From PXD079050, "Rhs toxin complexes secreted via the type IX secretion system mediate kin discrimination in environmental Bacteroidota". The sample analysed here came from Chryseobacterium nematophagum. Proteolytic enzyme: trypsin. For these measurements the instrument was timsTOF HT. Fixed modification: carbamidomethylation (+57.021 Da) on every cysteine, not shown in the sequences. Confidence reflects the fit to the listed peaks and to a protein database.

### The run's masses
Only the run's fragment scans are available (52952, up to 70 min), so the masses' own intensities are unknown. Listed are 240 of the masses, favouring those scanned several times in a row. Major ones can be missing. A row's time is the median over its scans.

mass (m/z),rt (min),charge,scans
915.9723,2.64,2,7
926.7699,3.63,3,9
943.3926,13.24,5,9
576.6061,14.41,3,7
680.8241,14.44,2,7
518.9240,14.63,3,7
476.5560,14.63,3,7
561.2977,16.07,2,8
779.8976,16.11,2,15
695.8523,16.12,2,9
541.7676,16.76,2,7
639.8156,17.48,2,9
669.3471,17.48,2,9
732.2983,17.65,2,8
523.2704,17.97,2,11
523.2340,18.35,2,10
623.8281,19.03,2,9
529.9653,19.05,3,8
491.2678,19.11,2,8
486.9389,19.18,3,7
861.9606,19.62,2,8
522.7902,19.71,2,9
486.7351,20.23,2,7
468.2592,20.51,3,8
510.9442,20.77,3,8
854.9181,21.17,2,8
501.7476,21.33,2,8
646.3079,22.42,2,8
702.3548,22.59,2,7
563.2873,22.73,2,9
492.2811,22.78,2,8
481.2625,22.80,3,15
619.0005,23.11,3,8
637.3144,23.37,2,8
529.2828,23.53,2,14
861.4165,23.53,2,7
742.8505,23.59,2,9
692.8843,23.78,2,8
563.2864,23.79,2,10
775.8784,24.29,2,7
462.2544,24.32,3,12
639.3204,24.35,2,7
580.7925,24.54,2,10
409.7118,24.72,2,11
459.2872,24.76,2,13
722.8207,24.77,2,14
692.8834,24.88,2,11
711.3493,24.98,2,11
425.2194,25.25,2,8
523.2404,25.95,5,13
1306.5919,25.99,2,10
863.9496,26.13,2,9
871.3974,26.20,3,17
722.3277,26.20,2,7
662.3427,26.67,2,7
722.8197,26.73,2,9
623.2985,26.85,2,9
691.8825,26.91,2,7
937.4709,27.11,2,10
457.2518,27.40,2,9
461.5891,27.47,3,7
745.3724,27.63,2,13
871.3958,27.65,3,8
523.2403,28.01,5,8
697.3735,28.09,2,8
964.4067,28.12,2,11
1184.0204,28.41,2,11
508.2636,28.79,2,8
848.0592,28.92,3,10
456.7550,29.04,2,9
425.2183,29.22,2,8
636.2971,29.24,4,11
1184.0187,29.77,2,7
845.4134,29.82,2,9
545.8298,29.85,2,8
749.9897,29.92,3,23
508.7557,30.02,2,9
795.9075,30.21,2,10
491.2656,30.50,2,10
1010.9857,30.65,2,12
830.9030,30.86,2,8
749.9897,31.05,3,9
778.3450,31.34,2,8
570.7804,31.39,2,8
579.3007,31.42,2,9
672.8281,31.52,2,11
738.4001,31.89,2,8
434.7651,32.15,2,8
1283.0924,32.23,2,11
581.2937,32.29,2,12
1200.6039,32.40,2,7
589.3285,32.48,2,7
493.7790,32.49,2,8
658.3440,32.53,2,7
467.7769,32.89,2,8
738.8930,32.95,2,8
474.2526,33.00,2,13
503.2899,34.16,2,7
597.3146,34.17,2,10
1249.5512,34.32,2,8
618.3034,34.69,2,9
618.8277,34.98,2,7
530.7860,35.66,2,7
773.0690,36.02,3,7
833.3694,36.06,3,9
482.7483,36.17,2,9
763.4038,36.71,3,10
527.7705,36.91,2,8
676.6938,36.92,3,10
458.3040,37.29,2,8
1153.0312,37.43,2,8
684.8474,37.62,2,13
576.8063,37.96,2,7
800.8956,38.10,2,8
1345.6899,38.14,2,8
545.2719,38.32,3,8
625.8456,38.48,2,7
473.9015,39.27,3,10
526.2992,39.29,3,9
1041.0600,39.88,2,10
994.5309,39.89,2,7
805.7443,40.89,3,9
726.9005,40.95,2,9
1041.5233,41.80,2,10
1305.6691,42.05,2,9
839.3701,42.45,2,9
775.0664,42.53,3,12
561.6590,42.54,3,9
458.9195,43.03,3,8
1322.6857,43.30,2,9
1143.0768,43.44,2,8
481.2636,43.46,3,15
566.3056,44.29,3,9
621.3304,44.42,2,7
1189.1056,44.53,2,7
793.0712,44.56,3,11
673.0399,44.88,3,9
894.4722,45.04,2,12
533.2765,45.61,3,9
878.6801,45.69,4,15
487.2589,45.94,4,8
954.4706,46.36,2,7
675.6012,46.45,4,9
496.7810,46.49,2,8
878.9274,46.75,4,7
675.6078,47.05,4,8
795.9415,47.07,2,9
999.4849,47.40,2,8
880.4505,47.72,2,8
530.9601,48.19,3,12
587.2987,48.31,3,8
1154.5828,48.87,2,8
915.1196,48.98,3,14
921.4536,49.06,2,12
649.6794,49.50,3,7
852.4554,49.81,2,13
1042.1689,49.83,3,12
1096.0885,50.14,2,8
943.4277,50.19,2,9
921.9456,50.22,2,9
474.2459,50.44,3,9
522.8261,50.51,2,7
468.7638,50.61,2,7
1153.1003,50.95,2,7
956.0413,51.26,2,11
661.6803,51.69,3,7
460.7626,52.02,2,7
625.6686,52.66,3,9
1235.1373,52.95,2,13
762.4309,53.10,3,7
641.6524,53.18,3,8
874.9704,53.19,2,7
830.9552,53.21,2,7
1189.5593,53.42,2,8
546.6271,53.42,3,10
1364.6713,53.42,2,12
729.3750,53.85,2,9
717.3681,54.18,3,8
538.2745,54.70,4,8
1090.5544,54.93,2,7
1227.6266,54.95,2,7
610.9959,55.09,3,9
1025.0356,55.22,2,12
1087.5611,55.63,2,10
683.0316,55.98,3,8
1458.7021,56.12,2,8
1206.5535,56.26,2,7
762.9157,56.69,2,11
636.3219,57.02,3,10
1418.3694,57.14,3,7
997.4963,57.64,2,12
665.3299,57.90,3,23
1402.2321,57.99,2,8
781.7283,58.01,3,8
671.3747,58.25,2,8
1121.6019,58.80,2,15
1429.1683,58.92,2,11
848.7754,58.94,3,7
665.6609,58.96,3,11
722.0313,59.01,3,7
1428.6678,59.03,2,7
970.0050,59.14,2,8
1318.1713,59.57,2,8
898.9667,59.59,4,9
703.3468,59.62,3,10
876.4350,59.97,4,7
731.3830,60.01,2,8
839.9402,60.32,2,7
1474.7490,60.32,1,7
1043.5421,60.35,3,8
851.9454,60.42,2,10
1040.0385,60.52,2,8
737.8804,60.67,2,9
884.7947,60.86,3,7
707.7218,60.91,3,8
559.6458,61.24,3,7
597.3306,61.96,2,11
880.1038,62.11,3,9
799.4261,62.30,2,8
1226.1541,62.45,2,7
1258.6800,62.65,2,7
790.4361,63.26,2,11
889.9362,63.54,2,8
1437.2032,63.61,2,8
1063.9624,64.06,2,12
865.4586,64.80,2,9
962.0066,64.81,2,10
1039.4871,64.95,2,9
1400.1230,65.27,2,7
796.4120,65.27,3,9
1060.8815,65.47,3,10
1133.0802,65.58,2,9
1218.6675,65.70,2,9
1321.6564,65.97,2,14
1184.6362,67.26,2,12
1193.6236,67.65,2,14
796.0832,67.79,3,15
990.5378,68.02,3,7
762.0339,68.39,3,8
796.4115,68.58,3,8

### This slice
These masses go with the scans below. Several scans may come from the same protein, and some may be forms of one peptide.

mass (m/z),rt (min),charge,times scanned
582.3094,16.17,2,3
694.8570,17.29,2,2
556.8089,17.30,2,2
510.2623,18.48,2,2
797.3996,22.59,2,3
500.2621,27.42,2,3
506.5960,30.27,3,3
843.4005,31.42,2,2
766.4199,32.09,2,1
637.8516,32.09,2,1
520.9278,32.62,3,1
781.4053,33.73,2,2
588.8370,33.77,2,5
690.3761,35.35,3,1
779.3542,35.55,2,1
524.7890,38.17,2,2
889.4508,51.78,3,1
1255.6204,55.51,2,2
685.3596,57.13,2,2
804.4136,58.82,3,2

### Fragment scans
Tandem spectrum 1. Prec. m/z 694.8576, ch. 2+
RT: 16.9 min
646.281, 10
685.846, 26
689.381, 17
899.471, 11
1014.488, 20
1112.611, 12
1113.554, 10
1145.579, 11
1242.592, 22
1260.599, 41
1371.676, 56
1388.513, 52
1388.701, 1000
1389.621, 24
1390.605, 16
Matched peaks: [(1388.701, "precursor"), (1260.599, "y11"), (685.846, "precursor-H2O²⁺"), (1242.592, "b11"), (1014.488, "b9"), (689.381, "y6"), (1145.579, "y10"), (899.471, "b8"), (1113.554, "b10")]
Potential peptides:
1. KDNNEVAKDVEK | good
Source protein: OmpA family protein (D1632_16265, A0A3M7L6P6)

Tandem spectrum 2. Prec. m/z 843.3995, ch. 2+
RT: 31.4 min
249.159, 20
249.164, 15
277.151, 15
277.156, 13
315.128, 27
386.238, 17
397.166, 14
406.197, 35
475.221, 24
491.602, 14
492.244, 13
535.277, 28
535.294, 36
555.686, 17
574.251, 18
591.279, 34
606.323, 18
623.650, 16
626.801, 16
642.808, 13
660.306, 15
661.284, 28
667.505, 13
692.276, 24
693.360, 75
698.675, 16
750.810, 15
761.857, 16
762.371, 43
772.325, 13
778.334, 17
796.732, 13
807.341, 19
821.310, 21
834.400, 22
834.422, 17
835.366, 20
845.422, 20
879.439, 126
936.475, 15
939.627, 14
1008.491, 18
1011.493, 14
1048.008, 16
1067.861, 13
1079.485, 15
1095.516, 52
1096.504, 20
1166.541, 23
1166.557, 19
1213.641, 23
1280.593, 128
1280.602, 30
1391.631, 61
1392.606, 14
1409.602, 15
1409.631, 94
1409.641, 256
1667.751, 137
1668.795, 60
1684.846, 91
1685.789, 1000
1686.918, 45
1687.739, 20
Matched peaks: [(1685.789, "precursor"), (1409.641, "y12"), (1280.593, "y11"), (879.439, "y7"), (693.360, "y6"), (1391.631, "y12-H2O"), (1095.516, "y9"), (535.294, "y4"), (406.197, "b3"), (591.279, "b5"), (661.284, "b6-NH3"), (315.128, "internal ENA"), (834.400, "precursor-H2O²⁺"), (249.159, "a2"), (807.341, "b7"), (1166.557, "y10"), (574.251, "b5-NH3"), (1008.491, "y8"), (606.323, "y5"), (386.238, "y3-H2O"), (761.857, "y13²⁺"), (660.306, "b6-H2O"), (1392.606, "y12-NH3"), (277.156, "b2")]
Potential peptides:
1. YIENASEWSAMEKK | firm
Source protein: OmpA family protein (D1632_16265, A0A3M7L6P6)

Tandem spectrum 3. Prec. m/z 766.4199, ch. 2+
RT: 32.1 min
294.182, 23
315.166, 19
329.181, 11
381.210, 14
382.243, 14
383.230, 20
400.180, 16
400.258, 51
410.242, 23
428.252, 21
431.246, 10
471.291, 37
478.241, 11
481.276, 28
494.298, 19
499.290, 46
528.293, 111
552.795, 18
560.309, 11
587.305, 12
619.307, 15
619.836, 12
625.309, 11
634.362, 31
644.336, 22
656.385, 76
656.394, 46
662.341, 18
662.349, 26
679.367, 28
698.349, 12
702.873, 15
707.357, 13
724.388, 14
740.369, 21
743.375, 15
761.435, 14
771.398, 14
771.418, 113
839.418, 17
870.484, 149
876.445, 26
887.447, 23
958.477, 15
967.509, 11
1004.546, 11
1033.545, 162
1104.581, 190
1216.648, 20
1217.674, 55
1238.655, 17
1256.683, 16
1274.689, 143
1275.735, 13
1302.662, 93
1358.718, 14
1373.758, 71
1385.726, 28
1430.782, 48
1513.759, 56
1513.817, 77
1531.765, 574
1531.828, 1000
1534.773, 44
Matched peaks: [(1531.828, "precursor"), (1104.581, "y9"), (1033.545, "y8"), (870.484, "y7"), (1274.689, "y11"), (771.418, "y6"), (528.293, "y4"), (656.385, "y5"), (1373.758, "y12"), (1217.674, "y10"), (400.258, "a5"), (1430.782, "y13"), (499.290, "b6"), (471.291, "a6"), (481.276, "b6-H2O"), (1385.726, "b13"), (876.445, "b9"), (662.349, "b7"), (410.242, "b5-H2O"), (294.182, "y2"), (644.336, "b7-H2O"), (428.252, "b5"), (315.166, "b4"), (552.795, "y9²⁺"), (1238.655, "b12"), (1256.683, "y11-H2O"), (619.836, "b12²⁺"), (478.241, "internal DKPH"), (1004.546, "b10"), (431.246, "y3")]
Potential peptides:
1. TGVGLAYVDKPHFK | firm
Source protein: Aminomethyltransferase (gcvT, A0A3M7LE30)

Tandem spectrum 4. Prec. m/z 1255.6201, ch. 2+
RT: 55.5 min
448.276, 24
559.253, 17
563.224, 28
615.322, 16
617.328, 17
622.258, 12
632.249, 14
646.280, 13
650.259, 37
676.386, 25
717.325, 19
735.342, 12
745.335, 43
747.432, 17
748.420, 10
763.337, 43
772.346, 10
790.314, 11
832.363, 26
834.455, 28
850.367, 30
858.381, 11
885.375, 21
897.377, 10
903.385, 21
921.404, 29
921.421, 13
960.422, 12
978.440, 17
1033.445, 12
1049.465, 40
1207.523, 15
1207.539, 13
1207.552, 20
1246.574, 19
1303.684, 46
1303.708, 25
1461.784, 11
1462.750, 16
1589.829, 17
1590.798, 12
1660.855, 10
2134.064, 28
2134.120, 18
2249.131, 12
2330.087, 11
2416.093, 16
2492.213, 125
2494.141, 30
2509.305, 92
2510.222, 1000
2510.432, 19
Matched peaks: [(2510.222, "precursor"), (1303.684, "y12"), (745.335, "b6-H2O"), (763.337, "b6"), (1049.465, "b10"), (650.259, "b5"), (850.367, "b7"), (921.404, "b8"), (2134.064, "y21"), (834.455, "y8"), (563.224, "b4"), (832.363, "b7-H2O"), (676.386, "y6"), (448.276, "y4"), (903.385, "b8-H2O"), (747.432, "y7"), (1589.829, "y16"), (978.440, "b9"), (632.249, "b5-H2O"), (1207.539, "b12"), (622.258, "a5"), (2249.131, "y22"), (735.342, "a6"), (960.422, "b9-H2O"), (1461.784, "y14"), (1660.855, "y17")]
Potential peptides:
1. FNDWSISAGAGTPLMQSADLTSIK | firm
Source protein: OmpA family protein (D1632_16265, A0A3M7L6P6)

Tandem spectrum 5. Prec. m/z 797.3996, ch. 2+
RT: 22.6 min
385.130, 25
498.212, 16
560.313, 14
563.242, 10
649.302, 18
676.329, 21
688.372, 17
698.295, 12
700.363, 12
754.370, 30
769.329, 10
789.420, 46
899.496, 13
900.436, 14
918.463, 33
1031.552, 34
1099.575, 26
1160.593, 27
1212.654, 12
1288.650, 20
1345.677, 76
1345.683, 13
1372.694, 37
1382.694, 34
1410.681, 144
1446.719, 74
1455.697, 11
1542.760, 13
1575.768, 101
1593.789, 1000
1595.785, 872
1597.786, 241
Matched peaks: [(1593.789, "precursor"), (1345.677, "y11"), (1446.719, "y12"), (789.420, "y6"), (1031.552, "y8"), (918.463, "y7"), (1160.593, "y9"), (676.329, "b6"), (1288.650, "y10"), (688.372, "y5"), (560.313, "y4"), (563.242, "b5")]
Potential peptides:
1. FTGQELETQRQEK | good
Source protein: Acetyl-coenzyme A carboxylase carboxyl transferase subunit alpha (accA, A0A3M7L618)

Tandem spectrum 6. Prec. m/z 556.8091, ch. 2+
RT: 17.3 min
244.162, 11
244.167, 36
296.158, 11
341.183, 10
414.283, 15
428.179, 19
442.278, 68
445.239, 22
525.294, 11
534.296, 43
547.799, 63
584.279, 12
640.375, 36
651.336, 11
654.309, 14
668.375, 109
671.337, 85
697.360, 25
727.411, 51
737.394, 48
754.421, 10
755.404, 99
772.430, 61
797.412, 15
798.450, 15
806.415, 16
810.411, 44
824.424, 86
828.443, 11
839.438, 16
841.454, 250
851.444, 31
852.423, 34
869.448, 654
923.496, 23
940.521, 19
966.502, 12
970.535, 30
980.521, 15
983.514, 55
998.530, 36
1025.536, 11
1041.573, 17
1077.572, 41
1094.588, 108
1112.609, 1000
Matched peaks: [(1112.609, "precursor"), (869.448, "b8"), (841.454, "a8"), (668.375, "b6"), (755.404, "b7"), (671.337, "y6"), (442.278, "b4"), (547.799, "precursor-H2O²⁺"), (727.411, "a7"), (737.394, "b7-H2O"), (810.411, "y7-NH3"), (244.167, "y2"), (640.375, "a6"), (852.423, "b8-NH3"), (851.444, "b8-H2O"), (923.496, "y8-NH3"), (445.239, "y4"), (428.179, "internal PESN"), (940.521, "y8"), (1041.573, "y9"), (414.283, "a4"), (654.309, "y6-NH3"), (966.502, "b9"), (341.183, "y3-NH3")]
Potential peptides:
1. ATIRPESNPK | firm
Source protein: OmpA family protein (D1632_16265, A0A3M7L6P6)

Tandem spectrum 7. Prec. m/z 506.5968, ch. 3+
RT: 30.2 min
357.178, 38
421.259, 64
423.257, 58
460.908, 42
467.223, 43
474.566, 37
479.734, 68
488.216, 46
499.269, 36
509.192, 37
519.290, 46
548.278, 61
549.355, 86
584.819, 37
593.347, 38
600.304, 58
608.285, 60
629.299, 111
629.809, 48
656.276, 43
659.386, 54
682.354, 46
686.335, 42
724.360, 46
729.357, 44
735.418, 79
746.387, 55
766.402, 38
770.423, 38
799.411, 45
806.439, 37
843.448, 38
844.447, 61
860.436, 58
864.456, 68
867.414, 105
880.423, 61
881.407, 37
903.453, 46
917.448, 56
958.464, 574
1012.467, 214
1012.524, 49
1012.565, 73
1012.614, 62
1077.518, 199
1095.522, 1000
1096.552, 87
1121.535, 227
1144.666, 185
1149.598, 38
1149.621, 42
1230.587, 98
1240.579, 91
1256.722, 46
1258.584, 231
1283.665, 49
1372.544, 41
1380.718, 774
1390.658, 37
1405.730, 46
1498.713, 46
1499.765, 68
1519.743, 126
Matched peaks: [(1095.522, "b9"), (1380.718, "y11"), (1258.584, "b10"), (1077.518, "b9-H2O"), (867.414, "b7"), (1230.587, "a10"), (1240.579, "b10-H2O"), (423.257, "y3"), (1283.665, "y10"), (1012.524, "y8"), (682.354, "y11-NH3²⁺"), (460.908, "y11³⁺"), (686.335, "b11²⁺"), (584.819, "y9²⁺")]
Potential peptides:
1. HPDRPYTLDYIK | firm
Source protein: Acetyl-coenzyme A carboxylase carboxyl transferase subunit alpha (accA, A0A3M7L618)

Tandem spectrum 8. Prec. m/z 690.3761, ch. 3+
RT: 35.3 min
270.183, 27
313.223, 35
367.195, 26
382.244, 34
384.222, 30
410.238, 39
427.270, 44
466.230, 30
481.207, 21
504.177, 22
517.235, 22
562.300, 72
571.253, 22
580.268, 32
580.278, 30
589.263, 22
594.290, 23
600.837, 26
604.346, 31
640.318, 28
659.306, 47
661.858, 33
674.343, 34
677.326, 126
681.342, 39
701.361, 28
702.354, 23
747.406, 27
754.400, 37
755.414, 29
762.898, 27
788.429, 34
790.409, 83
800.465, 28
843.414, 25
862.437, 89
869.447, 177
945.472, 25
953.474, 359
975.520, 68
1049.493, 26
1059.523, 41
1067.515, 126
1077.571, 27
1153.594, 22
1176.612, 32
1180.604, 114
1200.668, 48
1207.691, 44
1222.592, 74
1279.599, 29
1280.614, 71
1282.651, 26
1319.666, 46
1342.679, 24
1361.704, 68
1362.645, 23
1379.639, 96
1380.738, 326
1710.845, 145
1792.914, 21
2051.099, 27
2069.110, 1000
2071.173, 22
Compared with scan 6, the neutral mass is about 956.50 Da heavier. The peaks in common include that scan's b7 and b8. Moved by the same mass: scan 6's y2 to 1200.668 (y11 here).
Matched peaks: [(2069.110, "precursor"), (869.447, "b8"), (1710.845, "b16"), (862.437, "y8"), (975.520, "y9"), (1200.668, "y11"), (1207.691, "b11"), (661.858, "b12²⁺"), (604.346, "b11²⁺"), (755.414, "b7"), (762.898, "b14²⁺"), (747.406, "y7"), (1077.571, "b10-NH3"), (600.837, "y11²⁺"), (1792.914, "b17-NH3")]
Potential peptides:
1. ATIRPESNPKLDMAADVIK | good
Source protein: OmpA family protein (D1632_16265, A0A3M7L6P6)
Likely co-fragmented peptide: AKLNPYLNFDGK (2+), giving b3 313.223, b4 427.270, y4 466.230, b7 800.465, y8 953.474, y9 1067.515, b10 1176.612, y10 1180.604

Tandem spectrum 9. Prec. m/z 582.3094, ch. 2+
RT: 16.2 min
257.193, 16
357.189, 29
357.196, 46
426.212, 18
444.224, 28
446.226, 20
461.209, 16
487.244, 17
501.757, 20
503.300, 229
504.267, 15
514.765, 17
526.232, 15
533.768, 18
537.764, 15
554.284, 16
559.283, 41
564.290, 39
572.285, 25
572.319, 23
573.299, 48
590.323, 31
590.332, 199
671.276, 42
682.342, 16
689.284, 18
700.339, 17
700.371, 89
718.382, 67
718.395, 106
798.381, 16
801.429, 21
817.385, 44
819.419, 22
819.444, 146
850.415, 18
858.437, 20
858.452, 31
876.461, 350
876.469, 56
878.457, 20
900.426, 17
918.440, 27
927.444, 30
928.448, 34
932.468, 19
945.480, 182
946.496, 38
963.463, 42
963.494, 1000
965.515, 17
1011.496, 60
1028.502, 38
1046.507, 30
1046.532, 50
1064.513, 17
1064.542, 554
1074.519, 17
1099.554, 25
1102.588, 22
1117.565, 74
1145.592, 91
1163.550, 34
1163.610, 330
Matched peaks: [(963.494, "y9"), (1064.542, "y10"), (876.461, "y8"), (1163.610, "precursor"), (503.300, "y4"), (590.332, "y5"), (945.480, "y9-H2O"), (819.444, "y7"), (718.395, "y6"), (700.371, "y6-H2O"), (1046.532, "y10-H2O"), (573.299, "precursor-H2O²⁺"), (357.196, "internal PMK"), (858.452, "y8-H2O"), (572.319, "y5-H2O"), (801.429, "y7-H2O"), (446.226, "b5")]
Potential peptides:
1. VTSGTQSPMKK | firm
Source protein: Aminomethyltransferase (gcvT, A0A3M7LE30)

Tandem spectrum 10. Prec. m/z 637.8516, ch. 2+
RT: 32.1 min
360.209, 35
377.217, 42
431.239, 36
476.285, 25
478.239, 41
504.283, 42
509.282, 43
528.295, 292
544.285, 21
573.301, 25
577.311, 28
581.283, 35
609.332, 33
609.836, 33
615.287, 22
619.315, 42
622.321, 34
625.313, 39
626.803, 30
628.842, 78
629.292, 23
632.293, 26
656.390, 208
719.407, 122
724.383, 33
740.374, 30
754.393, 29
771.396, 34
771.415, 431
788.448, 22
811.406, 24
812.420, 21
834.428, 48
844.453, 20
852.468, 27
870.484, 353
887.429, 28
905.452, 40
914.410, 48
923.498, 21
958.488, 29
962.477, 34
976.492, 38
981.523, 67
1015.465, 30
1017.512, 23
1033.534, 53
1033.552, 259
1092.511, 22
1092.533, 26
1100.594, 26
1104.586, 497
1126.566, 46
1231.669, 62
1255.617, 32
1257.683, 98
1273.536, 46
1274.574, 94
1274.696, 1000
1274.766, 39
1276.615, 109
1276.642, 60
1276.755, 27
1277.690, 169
Against scan 3, the neutral mass is about 257.14 Da lighter. The peaks in common include scan 3's y3, y4, y5, y6, y7, y8 and y9. Shifted by that mass: that scan's b9 to 619.315 (b6 here), b12 to 981.523 (b9 here).
Matched peaks: [(1274.696, "precursor"), (1104.586, "y9"), (771.415, "y6"), (870.484, "y7"), (528.295, "y4"), (1033.552, "y8"), (656.390, "y5"), (628.842, "precursor-H2O²⁺"), (981.523, "b9"), (504.283, "b5"), (619.315, "b6"), (478.239, "internal DKPH"), (431.239, "y3"), (609.836, "y10²⁺ isotope"), (609.332, "y10²⁺"), (754.393, "y6-NH3"), (852.468, "y7-H2O"), (476.285, "a5"), (544.285, "y9-NH3²⁺"), (844.453, "b8")]
Potential peptides:
1. GLAYVDKPHFK | firm
Source protein: Aminomethyltransferase (gcvT, A0A3M7LE30)

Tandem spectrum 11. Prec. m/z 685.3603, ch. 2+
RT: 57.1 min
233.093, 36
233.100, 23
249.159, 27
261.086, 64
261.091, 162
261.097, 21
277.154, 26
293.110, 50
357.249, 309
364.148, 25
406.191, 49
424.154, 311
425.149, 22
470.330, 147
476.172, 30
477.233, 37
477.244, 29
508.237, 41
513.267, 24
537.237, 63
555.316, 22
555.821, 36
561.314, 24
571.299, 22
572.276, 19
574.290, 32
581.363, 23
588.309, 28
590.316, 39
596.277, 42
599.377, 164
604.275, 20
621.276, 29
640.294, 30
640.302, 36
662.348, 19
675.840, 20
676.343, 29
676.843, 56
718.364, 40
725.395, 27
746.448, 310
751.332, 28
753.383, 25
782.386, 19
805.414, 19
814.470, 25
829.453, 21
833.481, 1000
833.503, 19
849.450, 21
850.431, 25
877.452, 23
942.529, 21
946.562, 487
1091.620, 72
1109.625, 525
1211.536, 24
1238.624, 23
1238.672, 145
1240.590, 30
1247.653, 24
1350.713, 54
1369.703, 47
Matched peaks: [(833.481, "y7"), (1109.625, "y9"), (946.562, "y8"), (424.154, "b3"), (746.448, "y6"), (357.249, "y3"), (599.377, "y5"), (261.091, "b2"), (470.330, "y4"), (1238.672, "y10"), (1091.620, "y9-H2O"), (537.237, "b4"), (676.843, "precursor-NH3²⁺"), (1369.703, "precursor"), (477.233, "internal LSFE"), (233.093, "a2"), (676.343, "precursor-H2O²⁺"), (249.159, "internal YL-CO"), (277.154, "internal YL"), (364.148, "internal SFE"), (581.363, "y5-H2O"), (555.316, "y9²⁺")]
Potential peptides:
1. MEYLSFELPIK | firm
Source protein: Acetyl-coenzyme A carboxylase carboxyl transferase subunit alpha (accA, A0A3M7L618)

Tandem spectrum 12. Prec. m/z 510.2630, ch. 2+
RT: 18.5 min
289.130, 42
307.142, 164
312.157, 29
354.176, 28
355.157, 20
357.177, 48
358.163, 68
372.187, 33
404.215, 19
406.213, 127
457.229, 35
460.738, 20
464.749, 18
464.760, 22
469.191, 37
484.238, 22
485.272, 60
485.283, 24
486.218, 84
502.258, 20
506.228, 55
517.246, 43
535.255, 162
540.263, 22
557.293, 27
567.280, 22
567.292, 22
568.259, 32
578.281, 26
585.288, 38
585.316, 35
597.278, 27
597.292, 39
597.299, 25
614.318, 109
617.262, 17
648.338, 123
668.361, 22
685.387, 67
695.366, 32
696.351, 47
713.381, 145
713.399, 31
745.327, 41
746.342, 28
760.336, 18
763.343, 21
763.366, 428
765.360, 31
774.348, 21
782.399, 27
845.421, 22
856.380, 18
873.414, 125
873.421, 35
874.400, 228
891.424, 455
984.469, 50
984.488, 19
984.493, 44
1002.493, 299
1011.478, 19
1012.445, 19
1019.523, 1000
Matched peaks: [(1019.523, "precursor"), (891.424, "y7"), (763.366, "y6"), (874.400, "y7-NH3"), (307.142, "y2"), (535.255, "y4"), (713.381, "b6"), (406.213, "y3"), (873.414, "b7"), (648.338, "y5"), (614.318, "b5"), (486.218, "internal QDIE"), (358.163, "internal DIE"), (685.387, "a6"), (485.272, "b4"), (357.177, "internal QDI"), (696.351, "b6-NH3"), (517.246, "y4-H2O"), (289.130, "y2-H2O"), (597.292, "b5-NH3"), (457.229, "internal DIEV"), (372.187, "b3"), (695.366, "b6-H2O"), (746.342, "y6-NH3"), (354.176, "b3-H2O"), (845.421, "a7"), (856.380, "b7-NH3")]
Potential peptides:
1. KQDIEVCK | firm
Source protein: OmpA family protein (D1632_16265, A0A3M7L6P6)

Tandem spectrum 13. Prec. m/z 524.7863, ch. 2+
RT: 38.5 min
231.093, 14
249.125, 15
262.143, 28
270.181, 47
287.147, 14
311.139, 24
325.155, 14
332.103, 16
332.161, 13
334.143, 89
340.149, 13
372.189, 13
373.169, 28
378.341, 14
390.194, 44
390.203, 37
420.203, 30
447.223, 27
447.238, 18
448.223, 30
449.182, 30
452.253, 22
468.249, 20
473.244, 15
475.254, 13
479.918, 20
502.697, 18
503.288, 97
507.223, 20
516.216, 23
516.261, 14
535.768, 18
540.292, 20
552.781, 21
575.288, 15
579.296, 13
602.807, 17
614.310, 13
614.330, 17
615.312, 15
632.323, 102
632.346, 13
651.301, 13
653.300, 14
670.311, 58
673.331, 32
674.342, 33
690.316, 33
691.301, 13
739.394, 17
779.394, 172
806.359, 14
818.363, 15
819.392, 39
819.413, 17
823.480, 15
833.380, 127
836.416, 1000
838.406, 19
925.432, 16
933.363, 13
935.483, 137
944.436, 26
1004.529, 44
Matched peaks: [(836.416, "y7"), (779.394, "y6"), (935.483, "y8"), (632.323, "y5"), (503.288, "y4"), (270.181, "b3"), (390.194, "y3"), (819.392, "y7-NH3"), (390.203, "y6²⁺"), (373.169, "y3-NH3"), (262.143, "y2"), (447.223, "internal GFEL"), (468.249, "y8²⁺"), (614.310, "y5-H2O"), (372.189, "y3-H2O")]
Potential peptides:
1. LVGFELQDK | firm
Source protein: Aminomethyltransferase (gcvT, A0A3M7LE30)

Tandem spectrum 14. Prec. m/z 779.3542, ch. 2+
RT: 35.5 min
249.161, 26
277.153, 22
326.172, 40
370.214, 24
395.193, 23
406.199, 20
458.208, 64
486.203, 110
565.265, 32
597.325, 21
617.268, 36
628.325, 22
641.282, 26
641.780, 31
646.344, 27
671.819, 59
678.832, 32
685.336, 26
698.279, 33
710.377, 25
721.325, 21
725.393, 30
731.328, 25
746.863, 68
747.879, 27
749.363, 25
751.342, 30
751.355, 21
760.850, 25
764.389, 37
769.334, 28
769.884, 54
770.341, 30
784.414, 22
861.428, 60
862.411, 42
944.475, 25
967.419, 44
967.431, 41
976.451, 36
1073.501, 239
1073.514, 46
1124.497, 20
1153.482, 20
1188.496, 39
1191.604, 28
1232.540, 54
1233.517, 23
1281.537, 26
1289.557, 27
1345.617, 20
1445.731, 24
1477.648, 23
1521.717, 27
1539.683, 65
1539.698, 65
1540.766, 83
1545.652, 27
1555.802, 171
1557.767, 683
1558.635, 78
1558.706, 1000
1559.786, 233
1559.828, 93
Against scan 2, the neutral mass is about 128.09 Da lighter. Recurring here: that scan's b2 and b3. Shifted by that mass: scan 2's y6 to 565.265 (y5 here), y7 to 751.342 (y6 here), y9 to 967.419 (y8 here), y12 to 1281.537 (y11 here).
Matched peaks: [(967.419, "y8"), (565.265, "y5"), (641.780, "y11²⁺ isotope"), (770.341, "precursor-H2O²⁺"), (751.342, "y6"), (1281.537, "y11"), (249.161, "a2"), (641.282, "y11²⁺"), (277.153, "b2"), (406.199, "b3")]
Potential peptides:
1. YIENASEWSAMEK | good
Source protein: OmpA family protein (D1632_16265, A0A3M7L6P6)

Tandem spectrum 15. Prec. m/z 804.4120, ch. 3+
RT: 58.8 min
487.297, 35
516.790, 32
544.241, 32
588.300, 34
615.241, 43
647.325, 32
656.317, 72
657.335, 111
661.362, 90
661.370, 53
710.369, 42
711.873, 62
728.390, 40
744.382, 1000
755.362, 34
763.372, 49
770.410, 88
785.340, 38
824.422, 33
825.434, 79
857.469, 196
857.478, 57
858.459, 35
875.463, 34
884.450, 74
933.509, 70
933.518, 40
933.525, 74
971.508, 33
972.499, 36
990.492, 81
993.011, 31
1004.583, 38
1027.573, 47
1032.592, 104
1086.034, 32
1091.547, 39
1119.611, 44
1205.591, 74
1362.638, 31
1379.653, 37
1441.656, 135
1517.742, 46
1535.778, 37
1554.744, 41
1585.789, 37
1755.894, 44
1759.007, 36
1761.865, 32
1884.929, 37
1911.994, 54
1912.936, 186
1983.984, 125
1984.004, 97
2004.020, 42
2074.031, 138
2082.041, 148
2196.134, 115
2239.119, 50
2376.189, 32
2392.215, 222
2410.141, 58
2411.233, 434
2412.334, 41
Matched peaks: [(744.382, "y7"), (857.469, "y8"), (1441.656, "b13"), (657.335, "b5"), (770.410, "b6"), (990.492, "y19-NH3²⁺"), (884.450, "b7"), (1027.573, "y10"), (1554.744, "b14"), (487.297, "y5"), (544.241, "b4"), (647.325, "y6")]
Potential peptides:
1. LWDEIINAGENEGIIPCGLAAR | good
Source protein: Aminomethyltransferase (gcvT, A0A3M7LE30)

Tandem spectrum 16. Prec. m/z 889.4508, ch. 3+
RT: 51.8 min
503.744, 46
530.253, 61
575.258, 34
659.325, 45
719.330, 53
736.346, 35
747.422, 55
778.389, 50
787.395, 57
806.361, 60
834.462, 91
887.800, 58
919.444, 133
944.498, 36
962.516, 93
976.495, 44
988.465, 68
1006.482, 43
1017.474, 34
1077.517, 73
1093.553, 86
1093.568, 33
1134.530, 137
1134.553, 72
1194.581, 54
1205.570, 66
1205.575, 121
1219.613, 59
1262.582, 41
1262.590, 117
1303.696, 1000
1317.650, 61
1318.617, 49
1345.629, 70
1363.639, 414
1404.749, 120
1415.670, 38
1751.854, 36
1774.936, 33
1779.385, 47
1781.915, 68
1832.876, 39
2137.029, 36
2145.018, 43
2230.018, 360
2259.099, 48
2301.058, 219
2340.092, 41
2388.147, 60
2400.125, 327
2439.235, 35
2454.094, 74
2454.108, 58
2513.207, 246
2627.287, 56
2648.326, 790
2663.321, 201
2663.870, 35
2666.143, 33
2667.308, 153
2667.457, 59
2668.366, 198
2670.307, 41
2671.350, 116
Relative to scan 4, this peptide measures about 156.10 Da heavier. The peaks in common include that scan's y7, y8 and y12. Moved by the same mass: scan 4's b4 to 719.330 (b5 here), b5 to 806.361 (b6 here), b6 to 919.444 (b7 here), b7 to 1006.482 (b8 here), b8 to 1077.517 (b9 here).
Matched peaks: [(1303.696, "y12"), (1363.639, "b13"), (1134.530, "b10"), (919.444, "b7"), (1404.749, "y13"), (1262.590, "b12"), (962.516, "y9"), (834.462, "y8"), (1093.553, "y10"), (1077.517, "b9"), (1345.629, "b13-H2O"), (988.465, "b8-H2O"), (1205.570, "b11"), (530.253, "b9-H2O²⁺"), (806.361, "b6"), (787.395, "b15²⁺"), (747.422, "y7"), (719.330, "b5"), (778.389, "b15-H2O²⁺"), (503.744, "b8²⁺"), (1006.482, "b8"), (1832.876, "b17"), (944.498, "y9-H2O")]
Potential peptides:
1. RFNDWSISAGAGTPLMQSADLTSIK | firm
Source protein: OmpA family protein (D1632_16265, A0A3M7L6P6)

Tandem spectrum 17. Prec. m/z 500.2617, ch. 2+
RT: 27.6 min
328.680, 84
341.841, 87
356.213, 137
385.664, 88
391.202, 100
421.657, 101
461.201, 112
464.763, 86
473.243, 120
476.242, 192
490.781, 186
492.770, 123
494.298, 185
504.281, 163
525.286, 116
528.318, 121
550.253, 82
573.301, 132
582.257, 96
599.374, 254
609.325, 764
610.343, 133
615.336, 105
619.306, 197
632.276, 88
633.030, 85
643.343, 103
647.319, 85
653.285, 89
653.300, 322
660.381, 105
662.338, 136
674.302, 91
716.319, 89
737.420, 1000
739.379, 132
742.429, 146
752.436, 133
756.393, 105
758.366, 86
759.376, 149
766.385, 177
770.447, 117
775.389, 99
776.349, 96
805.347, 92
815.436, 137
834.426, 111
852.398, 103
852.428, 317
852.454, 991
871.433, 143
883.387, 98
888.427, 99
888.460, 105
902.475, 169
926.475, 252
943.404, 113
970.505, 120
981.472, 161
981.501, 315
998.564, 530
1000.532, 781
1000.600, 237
Matched peaks: [(737.420, "y6"), (852.454, "y7"), (609.325, "y5"), (653.300, "b5"), (494.298, "y4"), (766.385, "b6"), (391.202, "b3")]
Potential peptides:
1. FDKDFISK | firm
Source protein: Aminomethyltransferase (gcvT, A0A3M7LE30)

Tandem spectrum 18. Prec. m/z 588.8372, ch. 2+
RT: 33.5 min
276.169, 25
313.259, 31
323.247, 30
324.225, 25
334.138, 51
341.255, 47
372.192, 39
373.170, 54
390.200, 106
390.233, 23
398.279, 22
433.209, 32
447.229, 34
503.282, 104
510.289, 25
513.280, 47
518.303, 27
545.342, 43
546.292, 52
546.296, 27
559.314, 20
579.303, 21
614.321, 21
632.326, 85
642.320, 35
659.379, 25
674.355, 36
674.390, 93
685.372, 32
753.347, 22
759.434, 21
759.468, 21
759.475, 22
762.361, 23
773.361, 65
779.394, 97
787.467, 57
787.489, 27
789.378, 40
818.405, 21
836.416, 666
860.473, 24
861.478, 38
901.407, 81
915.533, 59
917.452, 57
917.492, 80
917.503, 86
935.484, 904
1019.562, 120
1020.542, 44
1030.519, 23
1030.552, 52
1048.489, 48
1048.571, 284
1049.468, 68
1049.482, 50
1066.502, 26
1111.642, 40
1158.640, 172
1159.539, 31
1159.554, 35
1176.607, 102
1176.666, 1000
Compared with scan 13, this peptide measures about 128.10 Da heavier. Shared peaks include scan 13's y3, y4, y5, y6, y7 and y8. Moved by the same mass: scan 13's b3 to 398.279 (b4 here).
Matched peaks: [(1176.666, "precursor"), (935.484, "y8"), (836.416, "y7"), (1048.571, "y9"), (390.200, "y3"), (503.282, "y4"), (779.394, "y6"), (674.390, "b6"), (632.326, "y5"), (915.533, "b8"), (787.467, "b7"), (373.170, "y3-NH3"), (1030.552, "b9"), (334.138, "internal GFE"), (341.255, "b3"), (545.342, "b5"), (372.192, "y3-H2O"), (433.209, "internal VGFE"), (313.259, "a3"), (323.247, "b3-H2O"), (324.225, "b3-NH3"), (762.361, "y6-NH3"), (759.475, "a7"), (398.279, "b4"), (614.321, "y5-H2O"), (818.405, "y7-H2O")]
Potential peptides:
1. KLVGFELQDK | firm
Source protein: Aminomethyltransferase (gcvT, A0A3M7LE30)

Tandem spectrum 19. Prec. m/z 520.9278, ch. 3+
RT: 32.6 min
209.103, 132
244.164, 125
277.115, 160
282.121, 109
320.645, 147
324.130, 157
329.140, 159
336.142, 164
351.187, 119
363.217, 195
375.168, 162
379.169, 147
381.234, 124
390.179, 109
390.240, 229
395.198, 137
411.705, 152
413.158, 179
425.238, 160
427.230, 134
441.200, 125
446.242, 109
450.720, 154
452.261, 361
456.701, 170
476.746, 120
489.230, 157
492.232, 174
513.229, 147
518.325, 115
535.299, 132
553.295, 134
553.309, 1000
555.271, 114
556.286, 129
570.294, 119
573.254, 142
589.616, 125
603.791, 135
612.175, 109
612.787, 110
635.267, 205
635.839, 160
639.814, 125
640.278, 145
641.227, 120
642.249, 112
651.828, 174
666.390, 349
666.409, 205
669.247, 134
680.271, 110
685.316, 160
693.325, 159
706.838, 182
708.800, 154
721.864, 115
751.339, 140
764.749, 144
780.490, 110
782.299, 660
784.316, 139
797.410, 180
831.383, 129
Matched peaks: [(553.309, "y5"), (782.299, "b6"), (452.261, "y4"), (666.390, "y6"), (390.240, "y7²⁺"), (535.299, "y5-H2O"), (831.383, "b7-CH4SO"), (244.164, "y2"), (381.234, "y7-H2O²⁺")]
Potential peptides:
1. LM[+15.9949]EDYNLITAHPK | good
Source protein: ATP-grasp domain-containing protein (D1632_02835, A0A3M7LH62)

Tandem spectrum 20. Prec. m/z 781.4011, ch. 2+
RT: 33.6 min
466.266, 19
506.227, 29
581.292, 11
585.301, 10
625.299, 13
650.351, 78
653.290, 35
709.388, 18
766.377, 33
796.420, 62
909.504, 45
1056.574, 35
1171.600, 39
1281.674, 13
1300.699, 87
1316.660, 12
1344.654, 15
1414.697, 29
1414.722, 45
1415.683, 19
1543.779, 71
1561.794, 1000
Compared with scan 17, the neutral mass is about 562.28 Da heavier. Recurring here: scan 17's b5 and b6. Moved by the same mass: that scan's y4 to 1056.574 (y9 here), y5 to 1171.600 (y10 here), y7 to 1414.722 (y12 here).
Matched peaks: [(1561.794, "precursor"), (650.351, "y11²⁺"), (796.420, "y7"), (1414.722, "y12"), (909.504, "y8"), (1171.600, "y10"), (1056.574, "y9"), (653.290, "b5"), (766.377, "b6"), (506.227, "b4"), (1415.683, "b12"), (466.266, "y4"), (709.388, "y6"), (1344.654, "b11"), (625.299, "a5"), (1281.674, "y11-H2O"), (1316.660, "a11"), (581.292, "y5")]
Potential peptides:
1. FDKDFISKDTFAK | firm
Source protein: Aminomethyltransferase (gcvT, A0A3M7LE30)

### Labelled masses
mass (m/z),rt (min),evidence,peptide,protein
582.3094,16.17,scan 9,VTSGTQSPMKK,gcvT
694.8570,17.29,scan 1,KDNNEVAKDVEK,OmpA family protein (A0A3M7L6P6)
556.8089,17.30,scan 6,ATIRPESNPK,OmpA family protein (A0A3M7L6P6)
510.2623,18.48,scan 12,KQDIEVCK,OmpA family protein (A0A3M7L6P6)
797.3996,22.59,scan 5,FTGQELETQRQEK,accA
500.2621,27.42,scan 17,FDKDFISK,gcvT
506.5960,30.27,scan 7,HPDRPYTLDYIK,accA
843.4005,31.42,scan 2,YIENASEWSAMEKK,OmpA family protein (A0A3M7L6P6)
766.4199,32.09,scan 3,TGVGLAYVDKPHFK,gcvT
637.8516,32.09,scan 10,GLAYVDKPHFK,gcvT
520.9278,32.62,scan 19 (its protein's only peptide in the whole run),LM[+15.9949]EDYNLITAHPK,ATP-grasp domain-containing protein (A0A3M7LH62) (rests on one peptide)
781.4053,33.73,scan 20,FDKDFISKDTFAK,gcvT
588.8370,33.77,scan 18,KLVGFELQDK,gcvT
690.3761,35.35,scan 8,ATIRPESNPKLDMAADVIK,OmpA family protein (A0A3M7L6P6)
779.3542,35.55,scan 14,YIENASEWSAMEK,OmpA family protein (A0A3M7L6P6)
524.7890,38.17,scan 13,LVGFELQDK,gcvT
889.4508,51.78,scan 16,RFNDWSISAGAGTPLMQSADLTSIK,OmpA family protein (A0A3M7L6P6)
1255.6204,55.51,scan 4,FNDWSISAGAGTPLMQSADLTSIK,OmpA family protein (A0A3M7L6P6)
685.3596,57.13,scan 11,MEYLSFELPIK,accA
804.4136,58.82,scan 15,LWDEIINAGENEGIIPCGLAAR,gcvT

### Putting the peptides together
- Scans 1, 2, 4, 6, 8, 12, 14 and 16: 8 peptides of OmpA family protein (D1632_16265, A0A3M7L6P6). These scans cover residues 52-76, 292-299, 362-373, 385-403 and 480-493 of its 518 residues.
- Scans 3, 9, 10, 13, 15, 17, 18 and 20: 8 peptides of Aminomethyltransferase (gcvT, A0A3M7LE30). These scans cover residues 206-227, 260-272, 281-290 and 310-334 of its 358 residues.
- Scans 5, 7 and 11: 3 peptides of Acetyl-coenzyme A carboxylase carboxyl transferase subunit alpha (accA, A0A3M7L618). These scans cover residues 1-11, 64-75 and 297-309 of its 318 residues.